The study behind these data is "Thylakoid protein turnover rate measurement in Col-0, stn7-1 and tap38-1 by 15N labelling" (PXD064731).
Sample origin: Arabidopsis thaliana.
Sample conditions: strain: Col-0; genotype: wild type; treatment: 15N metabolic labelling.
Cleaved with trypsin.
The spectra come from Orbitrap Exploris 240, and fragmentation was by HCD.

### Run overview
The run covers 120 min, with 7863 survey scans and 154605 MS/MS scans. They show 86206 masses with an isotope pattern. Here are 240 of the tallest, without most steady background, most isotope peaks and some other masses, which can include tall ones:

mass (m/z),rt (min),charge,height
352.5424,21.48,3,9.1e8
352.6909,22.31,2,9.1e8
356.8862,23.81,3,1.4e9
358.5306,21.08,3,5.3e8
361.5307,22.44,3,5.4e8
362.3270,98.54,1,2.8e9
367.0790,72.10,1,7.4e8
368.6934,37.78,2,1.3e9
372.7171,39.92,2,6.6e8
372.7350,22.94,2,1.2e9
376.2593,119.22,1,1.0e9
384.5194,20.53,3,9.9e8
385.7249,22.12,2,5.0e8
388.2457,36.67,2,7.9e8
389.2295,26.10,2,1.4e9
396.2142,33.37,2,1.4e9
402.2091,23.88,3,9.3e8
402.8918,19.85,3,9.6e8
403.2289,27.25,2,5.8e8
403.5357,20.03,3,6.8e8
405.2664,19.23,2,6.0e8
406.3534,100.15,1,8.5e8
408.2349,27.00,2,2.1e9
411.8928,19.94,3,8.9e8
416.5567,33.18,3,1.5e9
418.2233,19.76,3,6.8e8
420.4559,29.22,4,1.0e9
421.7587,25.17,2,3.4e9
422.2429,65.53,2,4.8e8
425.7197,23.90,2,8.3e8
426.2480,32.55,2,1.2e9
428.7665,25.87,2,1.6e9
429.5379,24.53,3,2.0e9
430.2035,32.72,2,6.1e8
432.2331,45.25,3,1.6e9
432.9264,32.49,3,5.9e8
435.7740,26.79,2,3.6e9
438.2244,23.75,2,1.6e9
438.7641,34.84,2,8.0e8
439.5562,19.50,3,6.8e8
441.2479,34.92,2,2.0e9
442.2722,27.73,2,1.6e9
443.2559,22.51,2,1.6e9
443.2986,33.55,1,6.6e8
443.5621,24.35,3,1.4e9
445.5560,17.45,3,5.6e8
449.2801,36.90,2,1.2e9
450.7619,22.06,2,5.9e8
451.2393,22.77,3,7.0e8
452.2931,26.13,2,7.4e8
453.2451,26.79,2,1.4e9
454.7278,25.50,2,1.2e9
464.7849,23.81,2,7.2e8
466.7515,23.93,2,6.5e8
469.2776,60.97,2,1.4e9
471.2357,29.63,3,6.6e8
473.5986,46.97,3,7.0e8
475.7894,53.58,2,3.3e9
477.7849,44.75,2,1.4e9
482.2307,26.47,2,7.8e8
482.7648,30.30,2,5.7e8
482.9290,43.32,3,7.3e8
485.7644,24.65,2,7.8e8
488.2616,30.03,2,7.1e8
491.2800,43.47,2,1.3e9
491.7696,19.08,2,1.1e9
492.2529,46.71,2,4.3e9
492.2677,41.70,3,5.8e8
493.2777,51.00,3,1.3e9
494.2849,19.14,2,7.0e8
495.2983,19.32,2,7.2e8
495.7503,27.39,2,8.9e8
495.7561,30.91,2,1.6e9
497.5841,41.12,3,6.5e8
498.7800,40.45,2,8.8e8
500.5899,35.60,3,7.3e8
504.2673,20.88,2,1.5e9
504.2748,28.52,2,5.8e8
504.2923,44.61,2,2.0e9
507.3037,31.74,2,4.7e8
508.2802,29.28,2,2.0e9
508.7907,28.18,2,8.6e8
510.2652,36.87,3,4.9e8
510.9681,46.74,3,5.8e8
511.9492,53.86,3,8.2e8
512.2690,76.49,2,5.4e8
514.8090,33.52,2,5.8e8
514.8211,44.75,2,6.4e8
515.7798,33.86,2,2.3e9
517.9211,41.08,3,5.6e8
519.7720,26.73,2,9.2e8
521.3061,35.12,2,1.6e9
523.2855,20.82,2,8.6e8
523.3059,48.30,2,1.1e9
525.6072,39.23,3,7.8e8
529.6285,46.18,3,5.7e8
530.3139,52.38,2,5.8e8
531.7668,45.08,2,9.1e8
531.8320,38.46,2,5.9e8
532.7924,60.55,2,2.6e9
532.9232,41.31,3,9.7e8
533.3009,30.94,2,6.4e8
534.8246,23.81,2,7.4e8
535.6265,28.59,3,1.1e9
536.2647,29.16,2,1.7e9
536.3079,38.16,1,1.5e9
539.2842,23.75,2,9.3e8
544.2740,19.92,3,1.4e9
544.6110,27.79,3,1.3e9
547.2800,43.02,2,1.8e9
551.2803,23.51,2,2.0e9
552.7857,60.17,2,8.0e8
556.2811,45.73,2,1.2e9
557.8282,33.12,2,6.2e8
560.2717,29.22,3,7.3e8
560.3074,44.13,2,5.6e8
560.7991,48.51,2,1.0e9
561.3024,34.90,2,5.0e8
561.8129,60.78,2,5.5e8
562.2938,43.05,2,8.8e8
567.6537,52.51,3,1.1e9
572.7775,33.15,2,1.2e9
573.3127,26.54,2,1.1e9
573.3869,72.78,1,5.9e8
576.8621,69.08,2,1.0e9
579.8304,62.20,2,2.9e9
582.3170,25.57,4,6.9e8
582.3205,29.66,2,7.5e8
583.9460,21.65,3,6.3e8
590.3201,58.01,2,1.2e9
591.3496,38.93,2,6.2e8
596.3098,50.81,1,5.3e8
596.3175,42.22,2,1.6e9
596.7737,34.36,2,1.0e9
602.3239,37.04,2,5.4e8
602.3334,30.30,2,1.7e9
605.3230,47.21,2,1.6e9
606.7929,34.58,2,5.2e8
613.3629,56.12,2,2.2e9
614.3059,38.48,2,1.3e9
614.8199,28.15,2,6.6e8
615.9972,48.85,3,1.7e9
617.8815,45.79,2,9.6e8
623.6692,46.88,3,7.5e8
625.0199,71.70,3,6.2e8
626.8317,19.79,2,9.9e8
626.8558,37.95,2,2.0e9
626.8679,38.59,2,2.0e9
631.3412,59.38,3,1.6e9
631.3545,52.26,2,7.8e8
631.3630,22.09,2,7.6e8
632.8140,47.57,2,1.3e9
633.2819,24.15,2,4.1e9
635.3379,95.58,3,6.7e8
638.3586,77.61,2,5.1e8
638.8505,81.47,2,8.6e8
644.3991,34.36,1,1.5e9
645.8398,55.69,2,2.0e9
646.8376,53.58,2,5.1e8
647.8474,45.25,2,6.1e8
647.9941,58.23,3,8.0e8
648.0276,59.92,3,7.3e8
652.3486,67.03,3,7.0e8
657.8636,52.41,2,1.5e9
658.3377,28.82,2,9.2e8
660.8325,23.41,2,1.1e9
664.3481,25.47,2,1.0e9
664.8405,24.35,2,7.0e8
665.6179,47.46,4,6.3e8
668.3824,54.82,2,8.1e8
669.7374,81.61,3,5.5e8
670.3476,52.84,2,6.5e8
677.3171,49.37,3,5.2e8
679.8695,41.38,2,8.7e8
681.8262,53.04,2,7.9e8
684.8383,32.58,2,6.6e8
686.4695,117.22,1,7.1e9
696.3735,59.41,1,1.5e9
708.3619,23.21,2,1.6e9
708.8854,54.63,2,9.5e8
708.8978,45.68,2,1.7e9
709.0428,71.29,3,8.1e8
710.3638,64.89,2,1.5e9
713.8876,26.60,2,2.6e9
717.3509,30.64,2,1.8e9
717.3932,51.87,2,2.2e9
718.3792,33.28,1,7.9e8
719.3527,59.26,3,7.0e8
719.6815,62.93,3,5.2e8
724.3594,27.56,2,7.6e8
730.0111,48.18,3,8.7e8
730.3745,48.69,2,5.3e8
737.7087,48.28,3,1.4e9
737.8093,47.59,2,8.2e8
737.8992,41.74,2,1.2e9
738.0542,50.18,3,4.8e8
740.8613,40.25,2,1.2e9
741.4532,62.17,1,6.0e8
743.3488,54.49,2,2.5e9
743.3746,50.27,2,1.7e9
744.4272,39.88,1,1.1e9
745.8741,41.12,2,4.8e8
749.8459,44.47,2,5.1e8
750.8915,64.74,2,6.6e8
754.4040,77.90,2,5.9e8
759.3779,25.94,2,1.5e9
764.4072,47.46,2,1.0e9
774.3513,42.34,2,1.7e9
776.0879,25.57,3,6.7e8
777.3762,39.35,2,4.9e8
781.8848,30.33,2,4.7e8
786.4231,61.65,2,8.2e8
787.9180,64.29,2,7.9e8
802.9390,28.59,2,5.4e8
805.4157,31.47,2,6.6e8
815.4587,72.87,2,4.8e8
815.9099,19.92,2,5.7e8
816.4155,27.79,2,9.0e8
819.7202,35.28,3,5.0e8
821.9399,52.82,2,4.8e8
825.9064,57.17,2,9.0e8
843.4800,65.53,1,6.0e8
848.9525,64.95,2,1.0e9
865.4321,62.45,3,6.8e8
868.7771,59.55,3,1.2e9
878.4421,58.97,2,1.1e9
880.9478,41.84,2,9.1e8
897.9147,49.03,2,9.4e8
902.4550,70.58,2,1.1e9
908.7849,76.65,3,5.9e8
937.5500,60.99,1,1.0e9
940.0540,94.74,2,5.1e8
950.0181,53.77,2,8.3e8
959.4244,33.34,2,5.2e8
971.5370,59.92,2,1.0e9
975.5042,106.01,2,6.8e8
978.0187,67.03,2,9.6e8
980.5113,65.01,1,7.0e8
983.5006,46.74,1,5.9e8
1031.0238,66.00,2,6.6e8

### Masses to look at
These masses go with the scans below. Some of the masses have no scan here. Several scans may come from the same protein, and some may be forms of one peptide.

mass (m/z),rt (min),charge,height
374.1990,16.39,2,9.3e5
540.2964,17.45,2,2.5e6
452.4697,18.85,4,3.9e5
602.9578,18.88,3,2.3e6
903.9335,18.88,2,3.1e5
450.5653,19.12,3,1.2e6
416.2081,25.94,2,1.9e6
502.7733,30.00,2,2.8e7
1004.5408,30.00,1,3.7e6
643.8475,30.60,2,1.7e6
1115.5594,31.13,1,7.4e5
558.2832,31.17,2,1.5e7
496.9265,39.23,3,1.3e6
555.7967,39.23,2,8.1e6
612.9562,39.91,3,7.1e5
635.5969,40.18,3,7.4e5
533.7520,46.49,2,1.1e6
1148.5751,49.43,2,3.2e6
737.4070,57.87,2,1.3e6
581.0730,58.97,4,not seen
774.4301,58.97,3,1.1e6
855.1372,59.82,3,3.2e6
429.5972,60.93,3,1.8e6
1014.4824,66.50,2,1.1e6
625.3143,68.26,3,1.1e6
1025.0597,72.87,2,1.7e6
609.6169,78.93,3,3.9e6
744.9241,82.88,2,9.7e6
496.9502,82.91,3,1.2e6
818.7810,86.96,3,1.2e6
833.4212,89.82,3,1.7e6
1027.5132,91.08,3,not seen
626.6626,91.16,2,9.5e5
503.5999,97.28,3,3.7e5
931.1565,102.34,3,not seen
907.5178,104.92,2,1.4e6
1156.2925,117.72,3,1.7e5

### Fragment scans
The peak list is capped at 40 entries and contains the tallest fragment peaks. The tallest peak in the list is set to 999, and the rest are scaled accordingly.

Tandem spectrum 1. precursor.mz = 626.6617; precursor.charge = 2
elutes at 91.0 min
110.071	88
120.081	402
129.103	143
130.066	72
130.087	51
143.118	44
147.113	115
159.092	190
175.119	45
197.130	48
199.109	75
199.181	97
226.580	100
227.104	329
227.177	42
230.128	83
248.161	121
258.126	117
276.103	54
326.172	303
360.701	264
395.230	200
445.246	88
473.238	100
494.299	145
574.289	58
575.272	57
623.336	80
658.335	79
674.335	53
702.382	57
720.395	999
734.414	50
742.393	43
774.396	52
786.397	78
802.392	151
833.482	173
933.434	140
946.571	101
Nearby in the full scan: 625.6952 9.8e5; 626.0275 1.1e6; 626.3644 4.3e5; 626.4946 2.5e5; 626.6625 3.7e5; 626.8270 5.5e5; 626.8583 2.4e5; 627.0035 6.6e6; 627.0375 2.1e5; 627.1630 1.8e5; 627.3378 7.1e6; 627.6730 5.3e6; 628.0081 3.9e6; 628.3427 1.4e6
Interpretation: no peptide assigned
Part of the spectrum fits: WAM[Oxidation]LGVAGMLLPEVFTK (3+, m/z 627.00): y1 at 147.113; y2 at 248.161; b2 at 258.126; y3 at 395.230; y4 at 494.299; y5 at 623.336; b6 at 674.335; y6 at 720.395; b8 at 802.392; y7 at 833.482; b9 at 933.434

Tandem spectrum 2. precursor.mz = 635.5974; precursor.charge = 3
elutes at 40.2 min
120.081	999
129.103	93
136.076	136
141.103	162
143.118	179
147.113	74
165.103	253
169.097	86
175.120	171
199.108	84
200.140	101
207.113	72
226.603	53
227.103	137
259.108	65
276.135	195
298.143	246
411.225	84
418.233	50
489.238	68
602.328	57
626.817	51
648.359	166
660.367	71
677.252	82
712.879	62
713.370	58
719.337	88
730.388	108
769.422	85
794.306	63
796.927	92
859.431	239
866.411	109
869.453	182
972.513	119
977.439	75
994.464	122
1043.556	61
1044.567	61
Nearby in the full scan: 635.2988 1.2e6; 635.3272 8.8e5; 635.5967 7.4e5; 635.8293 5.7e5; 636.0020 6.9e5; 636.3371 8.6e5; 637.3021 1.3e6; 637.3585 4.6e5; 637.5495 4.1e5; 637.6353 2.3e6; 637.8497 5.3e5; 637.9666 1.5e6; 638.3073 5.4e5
Interpretation: GLFSFYEDGHQEC[Carbamidomethyl]C[Carbamidomethyl]R - 60%
Source protein: 5'-adenylylsulfate reductase 2, chloroplastic (APR2, P92981) (or a close relative), if the peptide is right
Marked peaks: imm(F) at 120.081; imm(Y) at 136.076; a2 at 143.118; y1 at 175.120; y10^2 at 677.252; y12^2 at 794.306

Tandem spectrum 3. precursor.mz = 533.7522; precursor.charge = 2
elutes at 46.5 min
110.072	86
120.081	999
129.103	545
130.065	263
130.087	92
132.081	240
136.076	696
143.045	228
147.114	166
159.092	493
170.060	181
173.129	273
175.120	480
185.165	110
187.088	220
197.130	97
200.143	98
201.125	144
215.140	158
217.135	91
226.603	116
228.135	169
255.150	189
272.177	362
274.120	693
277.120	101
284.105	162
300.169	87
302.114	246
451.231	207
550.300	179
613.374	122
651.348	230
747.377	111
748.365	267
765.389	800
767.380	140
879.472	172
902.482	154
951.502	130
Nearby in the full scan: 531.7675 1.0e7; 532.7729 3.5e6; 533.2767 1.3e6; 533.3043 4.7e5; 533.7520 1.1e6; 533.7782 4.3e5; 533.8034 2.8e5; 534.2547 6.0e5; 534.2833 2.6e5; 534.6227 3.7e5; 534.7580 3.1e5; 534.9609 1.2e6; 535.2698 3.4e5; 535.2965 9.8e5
Interpretation: DWNTVFER - 99%
Source protein: NADH dehydrogenase [ubiquinone] iron-sulfur protein 8-A, mitochondrial (At1g79010, Q42599)
Marked peaks: imm(F) at 120.081; imm(W) at 159.092; internal-TV-CO at 173.129; y1 at 175.120; internal-TV at 201.125; a2 at 274.120; internal-FE at 277.120; b2-H2O at 284.105; b2 at 302.114; y3 at 451.231; y4 at 550.300; y5 at 651.348; y6-H2O at 747.377; y6-NH3 at 748.365; y6 at 765.389

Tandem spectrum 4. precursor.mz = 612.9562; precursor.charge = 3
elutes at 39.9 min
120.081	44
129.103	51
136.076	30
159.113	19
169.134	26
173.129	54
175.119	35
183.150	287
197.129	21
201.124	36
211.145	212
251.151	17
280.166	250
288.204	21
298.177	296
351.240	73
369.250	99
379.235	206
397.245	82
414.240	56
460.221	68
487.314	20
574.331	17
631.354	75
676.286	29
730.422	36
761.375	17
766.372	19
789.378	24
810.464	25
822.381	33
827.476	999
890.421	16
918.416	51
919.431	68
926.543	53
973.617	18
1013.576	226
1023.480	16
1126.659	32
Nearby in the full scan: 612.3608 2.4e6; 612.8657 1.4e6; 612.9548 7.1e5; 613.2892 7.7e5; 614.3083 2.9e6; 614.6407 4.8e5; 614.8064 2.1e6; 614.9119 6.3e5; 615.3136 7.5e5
Interpretation: none found

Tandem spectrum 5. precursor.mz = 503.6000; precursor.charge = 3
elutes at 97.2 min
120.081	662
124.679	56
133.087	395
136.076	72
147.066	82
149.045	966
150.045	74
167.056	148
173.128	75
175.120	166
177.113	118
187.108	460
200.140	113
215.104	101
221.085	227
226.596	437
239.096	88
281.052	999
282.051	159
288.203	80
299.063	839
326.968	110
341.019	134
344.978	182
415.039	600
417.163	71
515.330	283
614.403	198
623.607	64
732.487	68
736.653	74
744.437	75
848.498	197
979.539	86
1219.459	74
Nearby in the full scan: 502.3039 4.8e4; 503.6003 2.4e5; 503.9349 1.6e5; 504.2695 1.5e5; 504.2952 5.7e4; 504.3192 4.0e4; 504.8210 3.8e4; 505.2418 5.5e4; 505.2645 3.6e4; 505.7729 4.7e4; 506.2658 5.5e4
Interpretation: DVDSLMSFVNLLR - 99%
Source protein: 5'-adenylylsulfate reductase 2, chloroplastic (APR2, P92981)
Marked peaks: imm(F) at 120.081; y1 at 175.120; a2 at 187.108; b2 at 215.104; y2 at 288.203; b4 at 417.163; y4 at 515.330; y5 at 614.403; y6-NH3 at 744.437; y7 at 848.498; y8 at 979.539

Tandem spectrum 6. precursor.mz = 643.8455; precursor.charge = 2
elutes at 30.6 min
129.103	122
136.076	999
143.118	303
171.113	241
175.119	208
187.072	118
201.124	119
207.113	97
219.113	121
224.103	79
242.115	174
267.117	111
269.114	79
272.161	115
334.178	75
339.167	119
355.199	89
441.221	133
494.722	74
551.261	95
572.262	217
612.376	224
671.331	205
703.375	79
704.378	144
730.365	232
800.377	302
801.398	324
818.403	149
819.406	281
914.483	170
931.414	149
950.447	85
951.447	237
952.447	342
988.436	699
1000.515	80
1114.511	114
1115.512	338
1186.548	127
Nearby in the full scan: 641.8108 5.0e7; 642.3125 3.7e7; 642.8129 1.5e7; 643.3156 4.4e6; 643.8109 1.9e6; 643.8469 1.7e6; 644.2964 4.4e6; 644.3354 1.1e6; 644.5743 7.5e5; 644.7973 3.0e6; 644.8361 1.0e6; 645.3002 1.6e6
Interpretation: ASTLIAPEVEEK - 90%
Source protein: 5'-adenylylsulfate reductase 2, chloroplastic (APR2, P92981)
Marked peaks: y1-H2O at 129.103; b3-H2O at 242.115; b4-H2O at 355.199; y6 at 730.365; y7 at 801.398; y8 at 914.483

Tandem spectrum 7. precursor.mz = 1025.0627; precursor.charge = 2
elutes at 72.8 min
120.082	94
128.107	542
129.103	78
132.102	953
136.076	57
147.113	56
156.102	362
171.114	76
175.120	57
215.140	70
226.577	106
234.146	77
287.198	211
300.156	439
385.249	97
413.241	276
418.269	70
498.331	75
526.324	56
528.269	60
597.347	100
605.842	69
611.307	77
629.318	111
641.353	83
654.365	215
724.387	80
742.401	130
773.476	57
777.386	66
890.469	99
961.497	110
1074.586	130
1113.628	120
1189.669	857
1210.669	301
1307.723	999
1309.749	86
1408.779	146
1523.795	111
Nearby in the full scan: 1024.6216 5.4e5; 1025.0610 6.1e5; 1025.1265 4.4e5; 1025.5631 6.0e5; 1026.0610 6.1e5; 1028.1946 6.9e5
Interpretation: LGELLDTPPPGLDEAIAISK - 99%
Source protein: ATPase GET3B (GET3B, A1L4Y1)
Marked peaks: y1-H2O at 129.103; y1 at 147.113; b2 at 171.114; y2 at 234.146; b3 at 300.156; a4 at 385.249; b4 at 413.241; y4 at 418.269; a5 at 498.331; b5 at 526.324; y12^2 at 605.842; b6 at 641.353; y13^2 at 654.365; b7-H2O at 724.387; b7 at 742.401; y11 at 1113.628; y12 at 1210.669; y13 at 1307.723; y14 at 1408.779; y15 at 1523.795

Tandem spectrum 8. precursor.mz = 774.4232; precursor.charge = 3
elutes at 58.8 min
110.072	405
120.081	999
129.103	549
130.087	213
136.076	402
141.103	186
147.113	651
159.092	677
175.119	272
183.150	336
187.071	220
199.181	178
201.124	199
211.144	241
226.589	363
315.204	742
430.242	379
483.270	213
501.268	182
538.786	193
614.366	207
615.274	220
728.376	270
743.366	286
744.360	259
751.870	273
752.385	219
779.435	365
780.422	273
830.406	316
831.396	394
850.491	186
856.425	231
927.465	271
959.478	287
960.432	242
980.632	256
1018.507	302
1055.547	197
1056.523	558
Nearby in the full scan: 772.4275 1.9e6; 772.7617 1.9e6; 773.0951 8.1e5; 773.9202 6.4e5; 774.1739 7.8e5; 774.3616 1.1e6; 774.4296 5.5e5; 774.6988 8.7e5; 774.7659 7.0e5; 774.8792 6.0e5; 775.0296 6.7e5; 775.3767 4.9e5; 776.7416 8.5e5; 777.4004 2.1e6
Interpretation: LSTQVKPLIWVEAQIESHSR - 90%
Source protein: AP-1 complex subunit mu-2 (AP1M2, O22715)
Marked peaks: imm(H) at 110.072; imm(W) at 159.092; y1 at 175.119; b2 at 201.124; y5 at 615.274; y6 at 728.376; b8-NH3 at 850.491; y7 at 856.425; y8 at 927.465; b9 at 980.632; y9 at 1056.523
Probable co-eluting peptide: MGINPIM[Oxidation]MSAGELESGNAGEPAK (3+, m/z 774.03): y1 at 147.113; y3 at 315.204; y5 at 501.268; y8 at 743.366; y9 at 830.406

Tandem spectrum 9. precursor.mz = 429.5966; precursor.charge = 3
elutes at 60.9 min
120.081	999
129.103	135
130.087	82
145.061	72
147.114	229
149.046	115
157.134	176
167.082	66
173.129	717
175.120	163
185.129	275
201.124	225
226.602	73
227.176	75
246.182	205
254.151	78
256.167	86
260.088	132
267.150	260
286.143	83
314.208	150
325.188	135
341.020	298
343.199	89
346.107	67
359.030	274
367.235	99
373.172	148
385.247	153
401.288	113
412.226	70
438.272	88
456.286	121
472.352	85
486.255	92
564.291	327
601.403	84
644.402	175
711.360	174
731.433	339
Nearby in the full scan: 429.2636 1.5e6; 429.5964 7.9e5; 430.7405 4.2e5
Interpretation: SILAAVSGDLIVK with an M+1 precursor - 99%
Source protein: Transmembrane protein, putative (DUF2358) (At1g65230, Q8L604)
Marked peaks: y1-H2O at 129.103; y1-NH3 at 130.087; y1 at 147.114; a2 at 173.129; b2 at 201.124; y2 at 246.182; internal-LAA at 256.167; internal-SGD at 260.088; internal-GDL at 286.143; b3 at 314.208; b4-H2O at 367.235; internal-SGDL at 373.172; b4 at 385.247; b5-H2O at 438.272; b5 at 456.286; y4 at 472.352; y6 at 644.402; y7 at 731.433

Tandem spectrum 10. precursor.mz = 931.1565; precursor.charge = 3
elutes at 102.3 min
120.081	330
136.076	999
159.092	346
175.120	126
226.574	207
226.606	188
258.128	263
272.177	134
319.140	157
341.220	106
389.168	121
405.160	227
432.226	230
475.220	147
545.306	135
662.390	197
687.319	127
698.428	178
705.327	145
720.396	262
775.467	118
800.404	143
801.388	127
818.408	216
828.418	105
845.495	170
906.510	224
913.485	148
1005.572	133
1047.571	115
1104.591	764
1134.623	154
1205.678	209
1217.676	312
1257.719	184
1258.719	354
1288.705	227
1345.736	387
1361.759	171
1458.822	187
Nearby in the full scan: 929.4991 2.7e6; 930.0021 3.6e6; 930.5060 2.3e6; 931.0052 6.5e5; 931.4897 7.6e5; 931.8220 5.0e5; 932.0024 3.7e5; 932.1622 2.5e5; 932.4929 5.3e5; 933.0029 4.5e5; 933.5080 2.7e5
Interpretation: WITSGLENPTVTVQEMVMLSTSVLR - 60%
Source protein: Transmembrane protein, putative (DUF2358) (At1g65230, Q8L604), if the peptide is right
Marked peaks: imm(W) at 159.092; y1 at 175.120; a2 at 272.177; y6 at 662.390; y7 at 775.467; y8 at 906.510; y9 at 1005.572

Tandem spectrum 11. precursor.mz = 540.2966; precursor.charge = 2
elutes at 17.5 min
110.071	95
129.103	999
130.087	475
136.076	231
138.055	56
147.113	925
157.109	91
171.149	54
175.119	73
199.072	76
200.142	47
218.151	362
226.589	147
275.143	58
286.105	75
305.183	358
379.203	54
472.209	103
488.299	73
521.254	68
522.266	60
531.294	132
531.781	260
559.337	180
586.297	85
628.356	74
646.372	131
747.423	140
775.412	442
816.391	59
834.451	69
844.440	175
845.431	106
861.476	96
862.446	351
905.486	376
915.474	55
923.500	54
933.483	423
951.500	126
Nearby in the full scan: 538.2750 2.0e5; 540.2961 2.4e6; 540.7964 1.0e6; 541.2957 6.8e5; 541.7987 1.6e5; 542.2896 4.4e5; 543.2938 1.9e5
Interpretation: RLFAASESAK - 99%
Source protein: Transmembrane protein, putative (DUF2358) (At1g65230, Q8L604)
Marked peaks: y1-H2O at 129.103; y1-NH3 at 130.087; y1 at 147.113; y2-H2O at 200.142; y2 at 218.151; y3 at 305.183; b7-H2O^2 at 379.203; b4 at 488.299; y5 at 521.254; precursor-H2O^2 at 531.294; precursor-NH3^2 at 531.781; b5 at 559.337; b6-H2O at 628.356; b6 at 646.372; a7 at 747.423; b7 at 775.412; a8 at 834.451; b8-H2O at 844.440; b8 at 862.446; y9-H2O at 905.486; b9-H2O at 915.474; b9 at 933.483

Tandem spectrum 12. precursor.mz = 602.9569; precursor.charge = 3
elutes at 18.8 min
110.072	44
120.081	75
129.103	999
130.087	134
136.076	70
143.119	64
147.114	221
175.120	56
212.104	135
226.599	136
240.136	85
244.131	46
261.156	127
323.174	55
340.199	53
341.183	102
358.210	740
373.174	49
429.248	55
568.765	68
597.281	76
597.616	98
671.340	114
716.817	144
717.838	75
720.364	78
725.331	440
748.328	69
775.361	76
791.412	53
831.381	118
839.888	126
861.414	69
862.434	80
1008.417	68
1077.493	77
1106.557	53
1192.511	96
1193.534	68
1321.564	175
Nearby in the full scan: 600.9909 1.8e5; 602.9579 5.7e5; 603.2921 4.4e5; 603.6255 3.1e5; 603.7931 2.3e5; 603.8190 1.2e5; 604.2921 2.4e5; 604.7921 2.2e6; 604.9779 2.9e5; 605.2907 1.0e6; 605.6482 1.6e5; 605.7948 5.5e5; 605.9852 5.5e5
Interpretation: KEDTDIYRDPTDPNK - 99%
Source protein: Transmembrane protein, putative (DUF2358) (At1g65230, Q8L604)
Marked peaks: y1-H2O at 129.103; y1-NH3 at 130.087; imm(Y) at 136.076; y1 at 147.114; internal-PN at 212.104; b2-H2O at 240.136; y2-NH3 at 244.131; y2 at 261.156; y3-H2O at 340.199; y3-NH3 at 341.183; y3 at 358.210; b3 at 373.174; b9^2 at 568.765; precursor-NH3^3 at 597.281; precursor-NH3^3 M+1 at 597.616; y6 at 671.340; b12-NH3^2 at 716.817; b12^2 at 725.331; y13^2 at 775.361; y14-NH3^2 at 831.381; y14^2 at 839.888

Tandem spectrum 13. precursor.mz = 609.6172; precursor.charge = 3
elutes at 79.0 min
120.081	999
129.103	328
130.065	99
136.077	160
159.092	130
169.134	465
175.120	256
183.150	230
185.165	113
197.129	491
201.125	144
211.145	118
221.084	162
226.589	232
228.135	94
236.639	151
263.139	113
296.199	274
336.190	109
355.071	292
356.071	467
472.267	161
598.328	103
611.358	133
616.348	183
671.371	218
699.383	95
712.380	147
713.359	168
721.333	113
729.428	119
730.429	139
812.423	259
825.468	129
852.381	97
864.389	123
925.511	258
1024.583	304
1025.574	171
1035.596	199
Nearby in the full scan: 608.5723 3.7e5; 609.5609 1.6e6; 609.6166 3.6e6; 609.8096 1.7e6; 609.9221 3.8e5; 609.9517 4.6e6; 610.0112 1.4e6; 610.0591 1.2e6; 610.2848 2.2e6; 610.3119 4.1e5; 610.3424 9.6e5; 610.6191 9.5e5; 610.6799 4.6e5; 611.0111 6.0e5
Interpretation: no peptide assigned

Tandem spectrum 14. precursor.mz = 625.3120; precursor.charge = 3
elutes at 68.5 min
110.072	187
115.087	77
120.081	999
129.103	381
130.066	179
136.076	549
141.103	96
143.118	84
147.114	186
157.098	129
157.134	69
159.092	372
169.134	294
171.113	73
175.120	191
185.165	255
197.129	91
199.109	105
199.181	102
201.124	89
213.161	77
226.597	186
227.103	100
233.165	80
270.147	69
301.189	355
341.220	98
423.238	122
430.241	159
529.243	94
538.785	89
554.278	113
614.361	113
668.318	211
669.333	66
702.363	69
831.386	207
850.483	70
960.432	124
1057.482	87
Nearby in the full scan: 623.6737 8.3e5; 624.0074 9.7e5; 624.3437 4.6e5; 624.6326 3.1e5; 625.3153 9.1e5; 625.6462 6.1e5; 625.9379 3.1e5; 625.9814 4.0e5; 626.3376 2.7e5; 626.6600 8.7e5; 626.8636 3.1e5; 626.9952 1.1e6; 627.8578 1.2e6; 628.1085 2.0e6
Interpretation: VIQFLESPEYNMFTR - 99%
Source protein: ATPase GET3B (GET3B, A1L4Y1)
Marked peaks: imm(F) at 120.081; imm(Y) at 136.076; y1 at 175.120; a2 at 185.165; internal-PE-CO at 199.109; b2 at 213.161; internal-PE at 227.103; b3 at 341.220; y3 at 423.238; y8^2 at 529.243; y4 at 554.278; y5 at 668.318; y6 at 831.386; y7 at 960.432; y8 at 1057.482

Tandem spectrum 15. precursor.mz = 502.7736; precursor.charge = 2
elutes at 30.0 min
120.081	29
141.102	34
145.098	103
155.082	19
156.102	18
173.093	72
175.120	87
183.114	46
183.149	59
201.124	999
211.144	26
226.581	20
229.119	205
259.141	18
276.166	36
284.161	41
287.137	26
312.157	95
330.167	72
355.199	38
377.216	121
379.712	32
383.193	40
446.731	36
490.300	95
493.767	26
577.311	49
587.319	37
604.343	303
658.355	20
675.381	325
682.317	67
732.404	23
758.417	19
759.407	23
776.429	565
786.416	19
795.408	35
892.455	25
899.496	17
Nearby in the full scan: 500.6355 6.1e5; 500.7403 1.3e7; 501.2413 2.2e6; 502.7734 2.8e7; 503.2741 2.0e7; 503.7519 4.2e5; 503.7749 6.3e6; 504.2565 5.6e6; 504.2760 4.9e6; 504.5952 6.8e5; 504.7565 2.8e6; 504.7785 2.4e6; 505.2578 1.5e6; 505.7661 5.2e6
Interpretation: DLTANLTTR - 99%
Source protein: Transmembrane protein, putative (DUF2358) (At1g65230, Q8L604)
Marked peaks: internal-TA-CO at 145.098; internal-TA-H2O at 155.082; internal-TA at 173.093; y1 at 175.120; a2 at 201.124; b2 at 229.119; y2-NH3 at 259.141; y2 at 276.166; internal-TAN at 287.137; b3-H2O at 312.157; b3 at 330.167; y3 at 377.216; y7-H2O^2 at 379.712; b4-H2O at 383.193; y4 at 490.300; precursor-H2O^2 at 493.767; y5-NH3 at 587.319; y5 at 604.343; y6-NH3 at 658.355; y6 at 675.381; y7-H2O at 758.417; y7-NH3 at 759.407; y7 at 776.429

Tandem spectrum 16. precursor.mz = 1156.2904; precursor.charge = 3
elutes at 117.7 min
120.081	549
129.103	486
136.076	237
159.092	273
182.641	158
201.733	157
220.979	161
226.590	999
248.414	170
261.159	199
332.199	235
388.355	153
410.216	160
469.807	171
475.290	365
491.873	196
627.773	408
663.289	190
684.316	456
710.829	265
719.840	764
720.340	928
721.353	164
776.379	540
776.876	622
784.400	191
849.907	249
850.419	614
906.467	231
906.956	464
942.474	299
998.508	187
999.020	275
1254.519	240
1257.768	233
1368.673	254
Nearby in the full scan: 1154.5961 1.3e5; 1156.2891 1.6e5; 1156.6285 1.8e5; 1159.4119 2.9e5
Interpretation: DNSFERDVYQIALFLAIVYFVVQFLKNTI with an M+1 precursor - 80%; DNSFERDVYQIALFLAIVYFVVQ[Deamidated]FLKNTI - 5%
Source protein: Transmembrane protein, putative (DUF2358) (At1g65230, Q8L604)
Marked peaks (best match): imm(F) at 120.081; imm(Y) at 136.076; internal-ALF at 332.199; y4 at 475.290; b10^2 at 627.773; b11^2 at 684.316; b12-H2O^2 at 710.829; b12^2 at 719.840; b12^2 M+1 at 720.340; b13^2 at 776.379; b13^2 M+1 at 776.876; b14^2 at 849.907; b15^2 at 906.467; b17^2 at 998.508; b10 at 1254.519

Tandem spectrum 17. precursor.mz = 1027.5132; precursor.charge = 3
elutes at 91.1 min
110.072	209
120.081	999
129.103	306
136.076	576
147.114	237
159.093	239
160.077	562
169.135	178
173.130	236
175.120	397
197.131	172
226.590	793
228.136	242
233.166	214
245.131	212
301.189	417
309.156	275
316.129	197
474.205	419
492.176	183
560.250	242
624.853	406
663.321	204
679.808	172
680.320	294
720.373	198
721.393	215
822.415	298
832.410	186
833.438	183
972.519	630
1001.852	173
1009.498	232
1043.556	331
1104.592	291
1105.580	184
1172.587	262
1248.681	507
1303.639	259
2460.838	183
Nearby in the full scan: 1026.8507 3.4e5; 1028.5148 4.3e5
Interpretation: ALDM[Oxidation]IREDSELSALTLMEAPLVDMEIR with an M+3 precursor - 55%
Source protein: ATPase GET3B (GET3B, A1L4Y1), if the peptide is right
Marked peaks: y1 at 175.120; y5 at 663.321; b12-H2O^2 at 679.808; y8 at 972.519; y9 at 1043.556; y10 at 1172.587; y11 at 1303.639

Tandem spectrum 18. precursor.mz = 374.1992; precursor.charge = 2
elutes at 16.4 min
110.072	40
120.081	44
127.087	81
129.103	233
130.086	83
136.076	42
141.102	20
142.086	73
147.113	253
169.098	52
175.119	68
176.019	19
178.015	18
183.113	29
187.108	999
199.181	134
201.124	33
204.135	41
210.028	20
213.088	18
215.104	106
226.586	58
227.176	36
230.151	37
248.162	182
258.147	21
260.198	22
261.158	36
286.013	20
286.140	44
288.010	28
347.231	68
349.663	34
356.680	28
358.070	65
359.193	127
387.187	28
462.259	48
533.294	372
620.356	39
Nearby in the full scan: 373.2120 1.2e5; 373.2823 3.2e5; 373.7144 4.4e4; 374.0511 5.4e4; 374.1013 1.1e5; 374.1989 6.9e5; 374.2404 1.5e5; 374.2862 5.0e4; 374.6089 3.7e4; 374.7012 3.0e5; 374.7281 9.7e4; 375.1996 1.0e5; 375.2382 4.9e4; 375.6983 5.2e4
Interpretation: DVADVTK - 98%
Source protein: Transmembrane protein, putative (DUF2358) (At1g65230, Q8L604)
Marked peaks: y1-H2O at 129.103; y1-NH3 at 130.086; y1 at 147.113; internal-VT-H2O at 183.113; a2 at 187.108; internal-VT at 201.124; b2 at 215.104; y2-H2O at 230.151; y2 at 248.162; a3 at 258.147; b3 at 286.140; y3 at 347.231; internal-ADVT at 387.187; y4 at 462.259; y5 at 533.294

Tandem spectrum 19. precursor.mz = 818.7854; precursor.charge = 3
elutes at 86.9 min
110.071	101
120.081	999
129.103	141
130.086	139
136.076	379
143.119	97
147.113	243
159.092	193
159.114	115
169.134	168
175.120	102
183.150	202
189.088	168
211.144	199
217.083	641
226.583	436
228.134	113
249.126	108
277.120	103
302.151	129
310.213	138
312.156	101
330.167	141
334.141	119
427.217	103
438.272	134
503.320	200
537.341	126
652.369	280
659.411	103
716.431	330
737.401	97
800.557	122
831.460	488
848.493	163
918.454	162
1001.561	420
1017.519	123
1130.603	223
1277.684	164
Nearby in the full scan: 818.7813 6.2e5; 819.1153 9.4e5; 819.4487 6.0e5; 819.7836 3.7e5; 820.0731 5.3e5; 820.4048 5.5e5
Interpretation: SEIPIVQVDPVFEGLDGGVGSLVK - 99%
Source protein: 5'-adenylylsulfate reductase 2, chloroplastic (APR2, P92981)
Marked peaks: imm(F) at 120.081; y1-H2O at 129.103; y1-NH3 at 130.086; y1 at 147.113; internal-IP-CO at 183.150; a2 at 189.088; internal-IP at 211.144; b2 at 217.083; internal-VQ at 228.134; internal-FE-CO at 249.126; internal-FE at 277.120; internal-PIV at 310.213; b3-H2O at 312.156; b3 at 330.167; internal-FEG at 334.141; b4 at 427.217; internal-PIVQ at 438.272; y5 at 503.320; internal-PIVQV at 537.341; internal-PIVQVD at 652.369; y7 at 659.411; y8 at 716.431; y15^2 at 737.401; y9 at 831.460; b8-H2O at 848.493; y11 at 1001.561; y12 at 1130.603; y13 at 1277.684

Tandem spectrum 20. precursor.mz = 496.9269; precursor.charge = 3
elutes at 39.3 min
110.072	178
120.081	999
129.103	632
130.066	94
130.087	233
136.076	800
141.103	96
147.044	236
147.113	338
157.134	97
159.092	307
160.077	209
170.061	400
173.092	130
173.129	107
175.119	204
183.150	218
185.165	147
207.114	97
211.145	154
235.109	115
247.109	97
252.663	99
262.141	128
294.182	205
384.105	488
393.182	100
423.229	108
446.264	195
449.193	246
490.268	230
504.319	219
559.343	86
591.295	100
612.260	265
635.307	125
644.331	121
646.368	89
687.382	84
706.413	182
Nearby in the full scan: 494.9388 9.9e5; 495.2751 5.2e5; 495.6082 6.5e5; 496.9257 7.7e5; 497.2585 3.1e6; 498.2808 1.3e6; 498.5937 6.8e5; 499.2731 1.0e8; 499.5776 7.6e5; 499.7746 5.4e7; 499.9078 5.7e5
Interpretation: KLEDASPLEIMDK - 90%
Source protein: 5'-adenylylsulfate reductase 2, chloroplastic (APR2, P92981)
Marked peaks: y1-H2O at 129.103; y1-NH3 at 130.087; y1 at 147.113; y2 at 262.141; y3 at 393.182; y7^2 at 423.229; y5 at 635.307; b6 at 644.331

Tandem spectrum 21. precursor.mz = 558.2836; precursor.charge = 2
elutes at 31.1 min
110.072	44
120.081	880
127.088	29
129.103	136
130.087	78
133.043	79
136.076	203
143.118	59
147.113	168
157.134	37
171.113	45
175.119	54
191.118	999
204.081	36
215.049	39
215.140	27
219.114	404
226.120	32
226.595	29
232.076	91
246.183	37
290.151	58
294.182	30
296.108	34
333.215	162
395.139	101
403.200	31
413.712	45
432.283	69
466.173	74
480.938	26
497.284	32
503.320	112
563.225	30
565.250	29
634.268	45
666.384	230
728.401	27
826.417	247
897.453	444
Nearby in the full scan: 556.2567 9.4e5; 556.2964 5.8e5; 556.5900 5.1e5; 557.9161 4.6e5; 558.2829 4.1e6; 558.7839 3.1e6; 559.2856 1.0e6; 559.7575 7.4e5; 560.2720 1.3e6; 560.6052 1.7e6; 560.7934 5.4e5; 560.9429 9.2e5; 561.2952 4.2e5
Interpretation: AFAC[Carbamidomethyl]YAVSVK - 99%
Source protein: Transmembrane protein, putative (DUF2358) (At1g65230, Q8L604)
Marked peaks: imm(F) at 120.081; y1-H2O at 129.103; y1-NH3 at 130.087; imm(C(cam)) at 133.043; imm(Y) at 136.076; internal-AV-CO at 143.118; y1 at 147.113; internal-AV at 171.113; a2 at 191.118; internal-AC[Carbamidomethyl]-CO at 204.081; b2 at 219.114; internal-AC[Carbamidomethyl] at 232.076; y2 at 246.183; b3 at 290.151; y3 at 333.215; internal-AC[Carbamidomethyl]Y at 395.139; y7^2 at 413.712; y4 at 432.283; y5 at 503.320; y6 at 666.384; y7 at 826.417; y8 at 897.453

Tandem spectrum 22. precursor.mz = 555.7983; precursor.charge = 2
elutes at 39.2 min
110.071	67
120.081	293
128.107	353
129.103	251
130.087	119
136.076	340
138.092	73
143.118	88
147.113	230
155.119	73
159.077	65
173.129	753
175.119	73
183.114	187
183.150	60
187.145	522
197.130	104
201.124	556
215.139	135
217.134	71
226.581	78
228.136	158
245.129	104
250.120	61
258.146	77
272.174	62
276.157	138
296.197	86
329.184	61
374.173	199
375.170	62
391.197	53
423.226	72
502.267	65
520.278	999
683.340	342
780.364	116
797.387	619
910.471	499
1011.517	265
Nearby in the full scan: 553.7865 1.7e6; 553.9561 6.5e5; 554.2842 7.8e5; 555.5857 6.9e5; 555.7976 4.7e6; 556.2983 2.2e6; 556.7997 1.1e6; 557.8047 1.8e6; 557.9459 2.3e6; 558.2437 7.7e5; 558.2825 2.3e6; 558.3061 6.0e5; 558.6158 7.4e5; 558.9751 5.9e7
Interpretation: VTINYPFEK - 99%
Source protein: NADH dehydrogenase [ubiquinone] iron-sulfur protein 8-A, mitochondrial (At1g79010, Q42599) (or a close relative)
Marked peaks: imm(F) at 120.081; y1-H2O at 129.103; y1-NH3 at 130.087; imm(Y) at 136.076; y1 at 147.113; a2 at 173.129; b2-H2O at 183.114; internal-TI-CO at 187.145; internal-TI-H2O at 197.130; b2 at 201.124; internal-TI at 215.139; internal-PF-CO at 217.134; internal-IN at 228.136; internal-PF at 245.129; y2-H2O at 258.146; y2 at 276.157; b3-H2O at 296.197; internal-TIN at 329.184; internal-PFE at 374.173; internal-NYP at 375.170; internal-INY at 391.197; y3 at 423.226; y4-H2O at 502.267; y4 at 520.278; y5 at 683.340; y6-NH3 at 780.364; y6 at 797.387; y7 at 910.471; y8 at 1011.517

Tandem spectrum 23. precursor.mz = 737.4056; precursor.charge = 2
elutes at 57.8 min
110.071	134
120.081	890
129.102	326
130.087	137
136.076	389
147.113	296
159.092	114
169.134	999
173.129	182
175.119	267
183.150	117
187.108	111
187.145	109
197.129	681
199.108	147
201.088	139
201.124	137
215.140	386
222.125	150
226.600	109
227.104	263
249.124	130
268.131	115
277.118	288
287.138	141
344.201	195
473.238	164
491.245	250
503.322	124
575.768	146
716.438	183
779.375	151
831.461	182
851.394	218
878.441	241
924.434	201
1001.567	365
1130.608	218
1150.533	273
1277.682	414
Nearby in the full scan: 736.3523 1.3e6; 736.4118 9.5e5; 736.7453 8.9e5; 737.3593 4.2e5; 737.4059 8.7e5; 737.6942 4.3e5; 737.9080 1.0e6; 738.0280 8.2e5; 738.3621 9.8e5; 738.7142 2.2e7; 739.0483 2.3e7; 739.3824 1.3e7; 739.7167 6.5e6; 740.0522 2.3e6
Against scan 19, this peptide measures about 980.54 Da lighter. Recurring here: scan 19's y1, y5, y8, y9, y11, y12 and y13.
Interpretation: PVFEGLDGGVGSLVK - 99%
Source protein: 5'-adenylylsulfate reductase 2, chloroplastic (APR2, P92981) (or a close relative)
Marked peaks: imm(F) at 120.081; y1-H2O at 129.102; y1-NH3 at 130.087; y1 at 147.113; a2 at 169.134; internal-SL-CO at 173.129; b2 at 197.129; internal-SL at 201.124; internal-FE-CO at 249.124; internal-FE at 277.118; b3 at 344.201; b4 at 473.238; y5 at 503.322; y8 at 716.438; y9 at 831.461; y11 at 1001.567; y12 at 1130.608; y13 at 1277.682

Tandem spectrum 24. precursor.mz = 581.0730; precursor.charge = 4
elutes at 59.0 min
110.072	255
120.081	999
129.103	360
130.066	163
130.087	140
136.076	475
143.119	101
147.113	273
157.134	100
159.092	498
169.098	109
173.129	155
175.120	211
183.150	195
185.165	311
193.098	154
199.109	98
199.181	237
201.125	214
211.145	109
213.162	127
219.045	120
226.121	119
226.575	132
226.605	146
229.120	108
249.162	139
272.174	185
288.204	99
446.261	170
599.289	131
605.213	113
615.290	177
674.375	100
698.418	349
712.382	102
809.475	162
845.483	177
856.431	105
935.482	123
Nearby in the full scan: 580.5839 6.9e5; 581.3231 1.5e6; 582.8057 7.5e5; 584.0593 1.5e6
The same neutral mass as scan 8, in a different charge state and at about the same time. Shared peaks include scan 8's b2, y1 and y7.
Interpretation: LSTQVKPLIWVEAQIESHSR - 60%
Source protein: AP-1 complex subunit mu-2 (AP1M2, O22715), if the peptide is right
Marked peaks: imm(H) at 110.072; imm(W) at 159.092; a2 at 173.129; y1 at 175.120; b2 at 201.125; y5 at 615.290; b15-NH3^2 at 845.483; y7 at 856.431

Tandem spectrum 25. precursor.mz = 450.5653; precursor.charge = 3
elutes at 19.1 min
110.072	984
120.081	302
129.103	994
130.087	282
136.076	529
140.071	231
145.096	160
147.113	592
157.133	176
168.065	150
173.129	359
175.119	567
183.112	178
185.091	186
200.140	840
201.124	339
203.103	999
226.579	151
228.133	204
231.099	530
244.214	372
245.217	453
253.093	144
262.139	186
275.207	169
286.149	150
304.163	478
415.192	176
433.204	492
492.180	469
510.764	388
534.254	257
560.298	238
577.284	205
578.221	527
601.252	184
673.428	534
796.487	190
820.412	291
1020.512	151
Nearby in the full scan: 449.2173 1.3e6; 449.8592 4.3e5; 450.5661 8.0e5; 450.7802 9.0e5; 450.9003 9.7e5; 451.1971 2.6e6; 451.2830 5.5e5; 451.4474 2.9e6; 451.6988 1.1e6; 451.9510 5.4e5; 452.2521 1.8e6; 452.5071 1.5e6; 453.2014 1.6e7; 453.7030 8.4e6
Interpretation: TEVSIDKSEVDK - 99%
Source protein: Transmembrane protein, putative (DUF2358) (At1g65230, Q8L604)
Marked peaks: y1-H2O at 129.103; y1-NH3 at 130.087; y1 at 147.113; a2 at 203.103; b2 at 231.099; y2 at 262.139; y9^2 at 510.764; y10^2 at 560.298; y5 at 577.284; y7 at 820.412; y9 at 1020.512

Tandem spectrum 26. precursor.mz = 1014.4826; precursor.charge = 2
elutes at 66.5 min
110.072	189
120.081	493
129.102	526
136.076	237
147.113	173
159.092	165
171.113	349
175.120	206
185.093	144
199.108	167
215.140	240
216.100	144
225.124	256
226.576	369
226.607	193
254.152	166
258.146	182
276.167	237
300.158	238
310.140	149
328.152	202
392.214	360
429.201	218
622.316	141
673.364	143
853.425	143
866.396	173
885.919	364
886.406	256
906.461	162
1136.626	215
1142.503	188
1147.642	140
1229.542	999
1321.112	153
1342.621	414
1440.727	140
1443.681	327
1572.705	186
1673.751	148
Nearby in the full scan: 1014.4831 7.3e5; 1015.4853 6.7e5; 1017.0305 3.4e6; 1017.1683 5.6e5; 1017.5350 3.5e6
Interpretation: VASPTETISEFDEMVSGTK - 99%
Source protein: ATPase GET3B (GET3B, A1L4Y1)
Marked peaks: imm(F) at 120.081; y1-H2O at 129.102; y1 at 147.113; b2 at 171.113; internal-SP at 185.093; internal-PT at 199.108; internal-TI at 215.140; b3 at 258.146; internal-PTE-H2O at 310.140; internal-PTE at 328.152; y4 at 392.214; internal-PTET at 429.201; y6 at 622.316; y8 at 866.396; y16^2 at 885.919; y10 at 1142.503; y11 at 1229.542; y12 at 1342.621; y13 at 1443.681; y14 at 1572.705; y15 at 1673.751

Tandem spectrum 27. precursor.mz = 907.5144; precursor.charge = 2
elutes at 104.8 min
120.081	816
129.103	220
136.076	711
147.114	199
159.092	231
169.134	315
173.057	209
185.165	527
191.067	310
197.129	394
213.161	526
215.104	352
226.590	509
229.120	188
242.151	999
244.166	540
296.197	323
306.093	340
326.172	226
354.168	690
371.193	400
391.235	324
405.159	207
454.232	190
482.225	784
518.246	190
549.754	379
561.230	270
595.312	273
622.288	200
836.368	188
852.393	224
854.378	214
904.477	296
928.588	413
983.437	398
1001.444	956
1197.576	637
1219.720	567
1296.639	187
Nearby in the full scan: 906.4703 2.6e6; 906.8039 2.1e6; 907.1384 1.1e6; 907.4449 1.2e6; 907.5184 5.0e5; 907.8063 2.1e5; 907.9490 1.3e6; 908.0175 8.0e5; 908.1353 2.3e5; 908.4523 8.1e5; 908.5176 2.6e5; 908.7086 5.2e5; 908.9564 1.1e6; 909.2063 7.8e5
Interpretation: [Gln->pyro-Glu]-QELQLGSFPTILLFPK - 90%
Source protein: 5'-adenylylsulfate reductase 2, chloroplastic (APR2, P92981)
Marked peaks: imm(F) at 120.081; y1-H2O at 129.103; y1 at 147.114; y2 at 244.166; a3 at 326.172; b3 at 354.168; internal-ELQ at 371.193; y3 at 391.235; a4 at 454.232; b4 at 482.225; b5 at 595.312; y8 at 928.588; y11 at 1219.720

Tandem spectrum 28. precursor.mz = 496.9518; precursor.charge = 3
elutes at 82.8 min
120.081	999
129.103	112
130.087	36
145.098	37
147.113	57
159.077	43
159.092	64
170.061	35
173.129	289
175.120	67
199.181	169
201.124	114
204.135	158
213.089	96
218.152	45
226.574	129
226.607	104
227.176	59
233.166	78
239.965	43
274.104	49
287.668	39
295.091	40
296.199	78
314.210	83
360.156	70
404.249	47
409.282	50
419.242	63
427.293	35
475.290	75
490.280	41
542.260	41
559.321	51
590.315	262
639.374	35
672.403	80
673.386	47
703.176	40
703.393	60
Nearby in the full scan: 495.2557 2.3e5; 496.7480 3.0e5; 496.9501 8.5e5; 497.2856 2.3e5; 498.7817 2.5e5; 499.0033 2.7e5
Interpretation: LLSLPDFLDASIGK - 99%
Source protein: ATPase GET3B (GET3B, A1L4Y1)
Marked peaks: imm(F) at 120.081; y1-H2O at 129.103; y1-NH3 at 130.087; y1 at 147.113; internal-AS at 159.077; internal-LS-CO at 173.129; a2 at 199.181; internal-LS at 201.124; y2 at 204.135; internal-PD at 213.089; b2 at 227.176; internal-DAS at 274.104; b3-H2O at 296.199; b3 at 314.210; internal-PDF at 360.156; y4 at 404.249; b4-H2O at 409.282; b4 at 427.293; y5 at 475.290; y6 at 590.315; b6 at 639.374; y7 at 703.393

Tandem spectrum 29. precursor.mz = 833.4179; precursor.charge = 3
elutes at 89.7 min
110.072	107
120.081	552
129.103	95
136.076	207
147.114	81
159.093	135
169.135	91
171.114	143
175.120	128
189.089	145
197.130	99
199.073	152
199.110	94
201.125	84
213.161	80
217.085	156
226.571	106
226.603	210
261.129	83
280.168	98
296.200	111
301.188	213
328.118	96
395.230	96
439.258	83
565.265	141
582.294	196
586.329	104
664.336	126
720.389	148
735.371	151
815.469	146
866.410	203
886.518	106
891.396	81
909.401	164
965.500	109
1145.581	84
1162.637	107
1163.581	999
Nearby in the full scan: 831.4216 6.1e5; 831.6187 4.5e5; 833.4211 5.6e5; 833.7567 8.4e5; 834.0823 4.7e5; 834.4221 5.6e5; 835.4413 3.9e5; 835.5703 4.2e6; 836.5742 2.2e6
Interpretation: DTESTEFVIVTIPTVMAVSESSR - 90%
Source protein: ATPase GET3B (GET3B, A1L4Y1)
Marked peaks: imm(F) at 120.081; internal-AV at 171.114; y1 at 175.120; a2 at 189.089; b2-H2O at 199.073; internal-PT at 199.110; internal-VT at 201.125; internal-VI at 213.161; b2 at 217.085; b3-H2O at 328.118; y5 at 565.265; y11^2 at 582.294; y6 at 664.336; y7 at 735.371; y8 at 866.410; b8-H2O at 891.396; b8 at 909.401; y9 at 965.500; y11-H2O at 1145.581; y11 at 1163.581

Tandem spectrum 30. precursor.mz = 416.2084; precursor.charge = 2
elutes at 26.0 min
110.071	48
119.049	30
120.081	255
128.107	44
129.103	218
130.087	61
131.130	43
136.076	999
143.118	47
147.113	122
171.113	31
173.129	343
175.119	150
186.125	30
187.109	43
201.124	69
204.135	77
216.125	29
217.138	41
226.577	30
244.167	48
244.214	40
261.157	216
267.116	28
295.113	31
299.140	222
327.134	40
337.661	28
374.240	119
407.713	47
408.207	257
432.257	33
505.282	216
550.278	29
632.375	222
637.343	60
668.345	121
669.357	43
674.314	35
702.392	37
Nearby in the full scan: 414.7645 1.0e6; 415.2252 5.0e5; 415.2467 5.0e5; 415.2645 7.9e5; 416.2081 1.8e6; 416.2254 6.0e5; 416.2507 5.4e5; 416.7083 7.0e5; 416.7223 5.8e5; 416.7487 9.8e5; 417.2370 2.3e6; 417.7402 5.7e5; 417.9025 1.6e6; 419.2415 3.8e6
Interpretation: YYMLGGK - 99%
Source protein: ATPase GET3B (GET3B, A1L4Y1)
Marked peaks: y1-H2O at 129.103; y1-NH3 at 130.087; imm(Y) at 136.076; internal-LG-CO at 143.118; y1 at 147.113; internal-LG at 171.113; y2-H2O at 186.125; y2-NH3 at 187.109; y2 at 204.135; y3 at 261.157; internal-YM-CO at 267.116; internal-YM at 295.113; a2 at 299.140; b2 at 327.134; y4 at 374.240; y5 at 505.282; y6 at 668.345

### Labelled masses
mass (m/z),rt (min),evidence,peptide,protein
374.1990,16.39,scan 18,DVADVTK,"Transmembrane protein, putative (DUF2358) (Q8L604)"
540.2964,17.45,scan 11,RLFAASESAK,"Transmembrane protein, putative (DUF2358) (Q8L604)"
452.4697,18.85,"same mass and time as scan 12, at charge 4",KEDTDIYRDPTDPNK,"Transmembrane protein, putative (DUF2358) (Q8L604)"
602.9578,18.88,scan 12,KEDTDIYRDPTDPNK,"Transmembrane protein, putative (DUF2358) (Q8L604)"
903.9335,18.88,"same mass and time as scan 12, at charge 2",KEDTDIYRDPTDPNK,"Transmembrane protein, putative (DUF2358) (Q8L604)"
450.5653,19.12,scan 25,TEVSIDKSEVDK,"Transmembrane protein, putative (DUF2358) (Q8L604)"
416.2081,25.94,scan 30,YYMLGGK,GET3B
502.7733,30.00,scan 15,DLTANLTTR,"Transmembrane protein, putative (DUF2358) (Q8L604)"
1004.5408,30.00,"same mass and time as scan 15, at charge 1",DLTANLTTR,"Transmembrane protein, putative (DUF2358) (Q8L604)"
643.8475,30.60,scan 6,ASTLIAPEVEEK,APR2
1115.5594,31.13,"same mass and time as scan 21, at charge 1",AFAC[Carbamidomethyl]YAVSVK,"Transmembrane protein, putative (DUF2358) (Q8L604)"
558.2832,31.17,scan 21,AFAC[Carbamidomethyl]YAVSVK,"Transmembrane protein, putative (DUF2358) (Q8L604)"
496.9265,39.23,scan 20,KLEDASPLEIMDK,APR2
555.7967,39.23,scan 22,VTINYPFEK,At1g79010 (or a close relative)
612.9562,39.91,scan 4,not assigned,-
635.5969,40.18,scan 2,GLFSFYEDGHQEC[Carbamidomethyl]C[Carbamidomethyl]R (uncertain),"APR2 (or a close relative), if the peptide is right"
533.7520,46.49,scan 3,DWNTVFER,At1g79010
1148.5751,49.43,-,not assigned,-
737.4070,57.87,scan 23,PVFEGLDGGVGSLVK,APR2 (or a close relative)
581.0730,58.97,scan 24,LSTQVKPLIWVEAQIESHSR (uncertain),"AP1M2, if the peptide is right"
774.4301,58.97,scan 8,LSTQVKPLIWVEAQIESHSR,AP1M2
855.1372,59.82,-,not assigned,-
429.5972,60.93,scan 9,SILAAVSGDLIVK with an M+1 precursor,"Transmembrane protein, putative (DUF2358) (Q8L604)"
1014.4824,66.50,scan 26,VASPTETISEFDEMVSGTK,GET3B
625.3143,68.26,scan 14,VIQFLESPEYNMFTR,GET3B
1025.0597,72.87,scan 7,LGELLDTPPPGLDEAIAISK,GET3B
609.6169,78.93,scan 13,not assigned,-
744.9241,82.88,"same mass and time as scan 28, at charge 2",LLSLPDFLDASIGK,GET3B
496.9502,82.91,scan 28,LLSLPDFLDASIGK,GET3B
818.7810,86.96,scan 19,SEIPIVQVDPVFEGLDGGVGSLVK,APR2
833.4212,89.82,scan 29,DTESTEFVIVTIPTVMAVSESSR,GET3B
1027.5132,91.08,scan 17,ALDM[Oxidation]IREDSELSALTLMEAPLVDMEIR with an M+3 precursor (uncertain),"GET3B, if the peptide is right"
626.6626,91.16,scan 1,not assigned,-
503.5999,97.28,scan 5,DVDSLMSFVNLLR,APR2
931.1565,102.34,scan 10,WITSGLENPTVTVQEMVMLSTSVLR (uncertain),"Transmembrane protein, putative (DUF2358) (Q8L604), if the peptide is right"
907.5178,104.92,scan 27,[Gln->pyro-Glu]-QELQLGSFPTILLFPK,APR2
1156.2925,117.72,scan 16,DNSFERDVYQIALFLAIVYFVVQFLKNTI with an M+1 precursor (uncertain),"Transmembrane protein, putative (DUF2358) (Q8L604)"

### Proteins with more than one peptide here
- Scans 3 and 22: 2 peptides of NADH dehydrogenase [ubiquinone] iron-sulfur protein 8-A, mitochondrial (At1g79010, Q42599). These scans cover residues 59-66 and 92-100 of its 222 residues. 1 of the peptides could also come from a close relative.
- Scans 5, 6, 19, 20, 23 and 27: 6 peptides of 5'-adenylylsulfate reductase 2, chloroplastic (APR2, P92981). These scans cover residues 67-78, 91-103, 227-250, 413-428 and 442-454 of its 454 residues. 1 of the peptides could also come from a close relative. Scan 2 may belong here too.
- Scans 7, 14, 26, 28, 29 and 30: 6 peptides of ATPase GET3B (GET3B, A1L4Y1). These scans cover residues 68-86, 89-95, 199-233, 247-260 and 308-330 of its 411 residues. Scan 17 may belong here too.
- Scans 9, 11, 12, 15, 16, 18, 21 and 25: 8 peptides of Transmembrane protein, putative (DUF2358) (At1g65230, Q8L604). These scans cover residues 46-57, 99-108, 162-174, 213-253 and 258-286 of its 286 residues. Scan 10 may belong here too.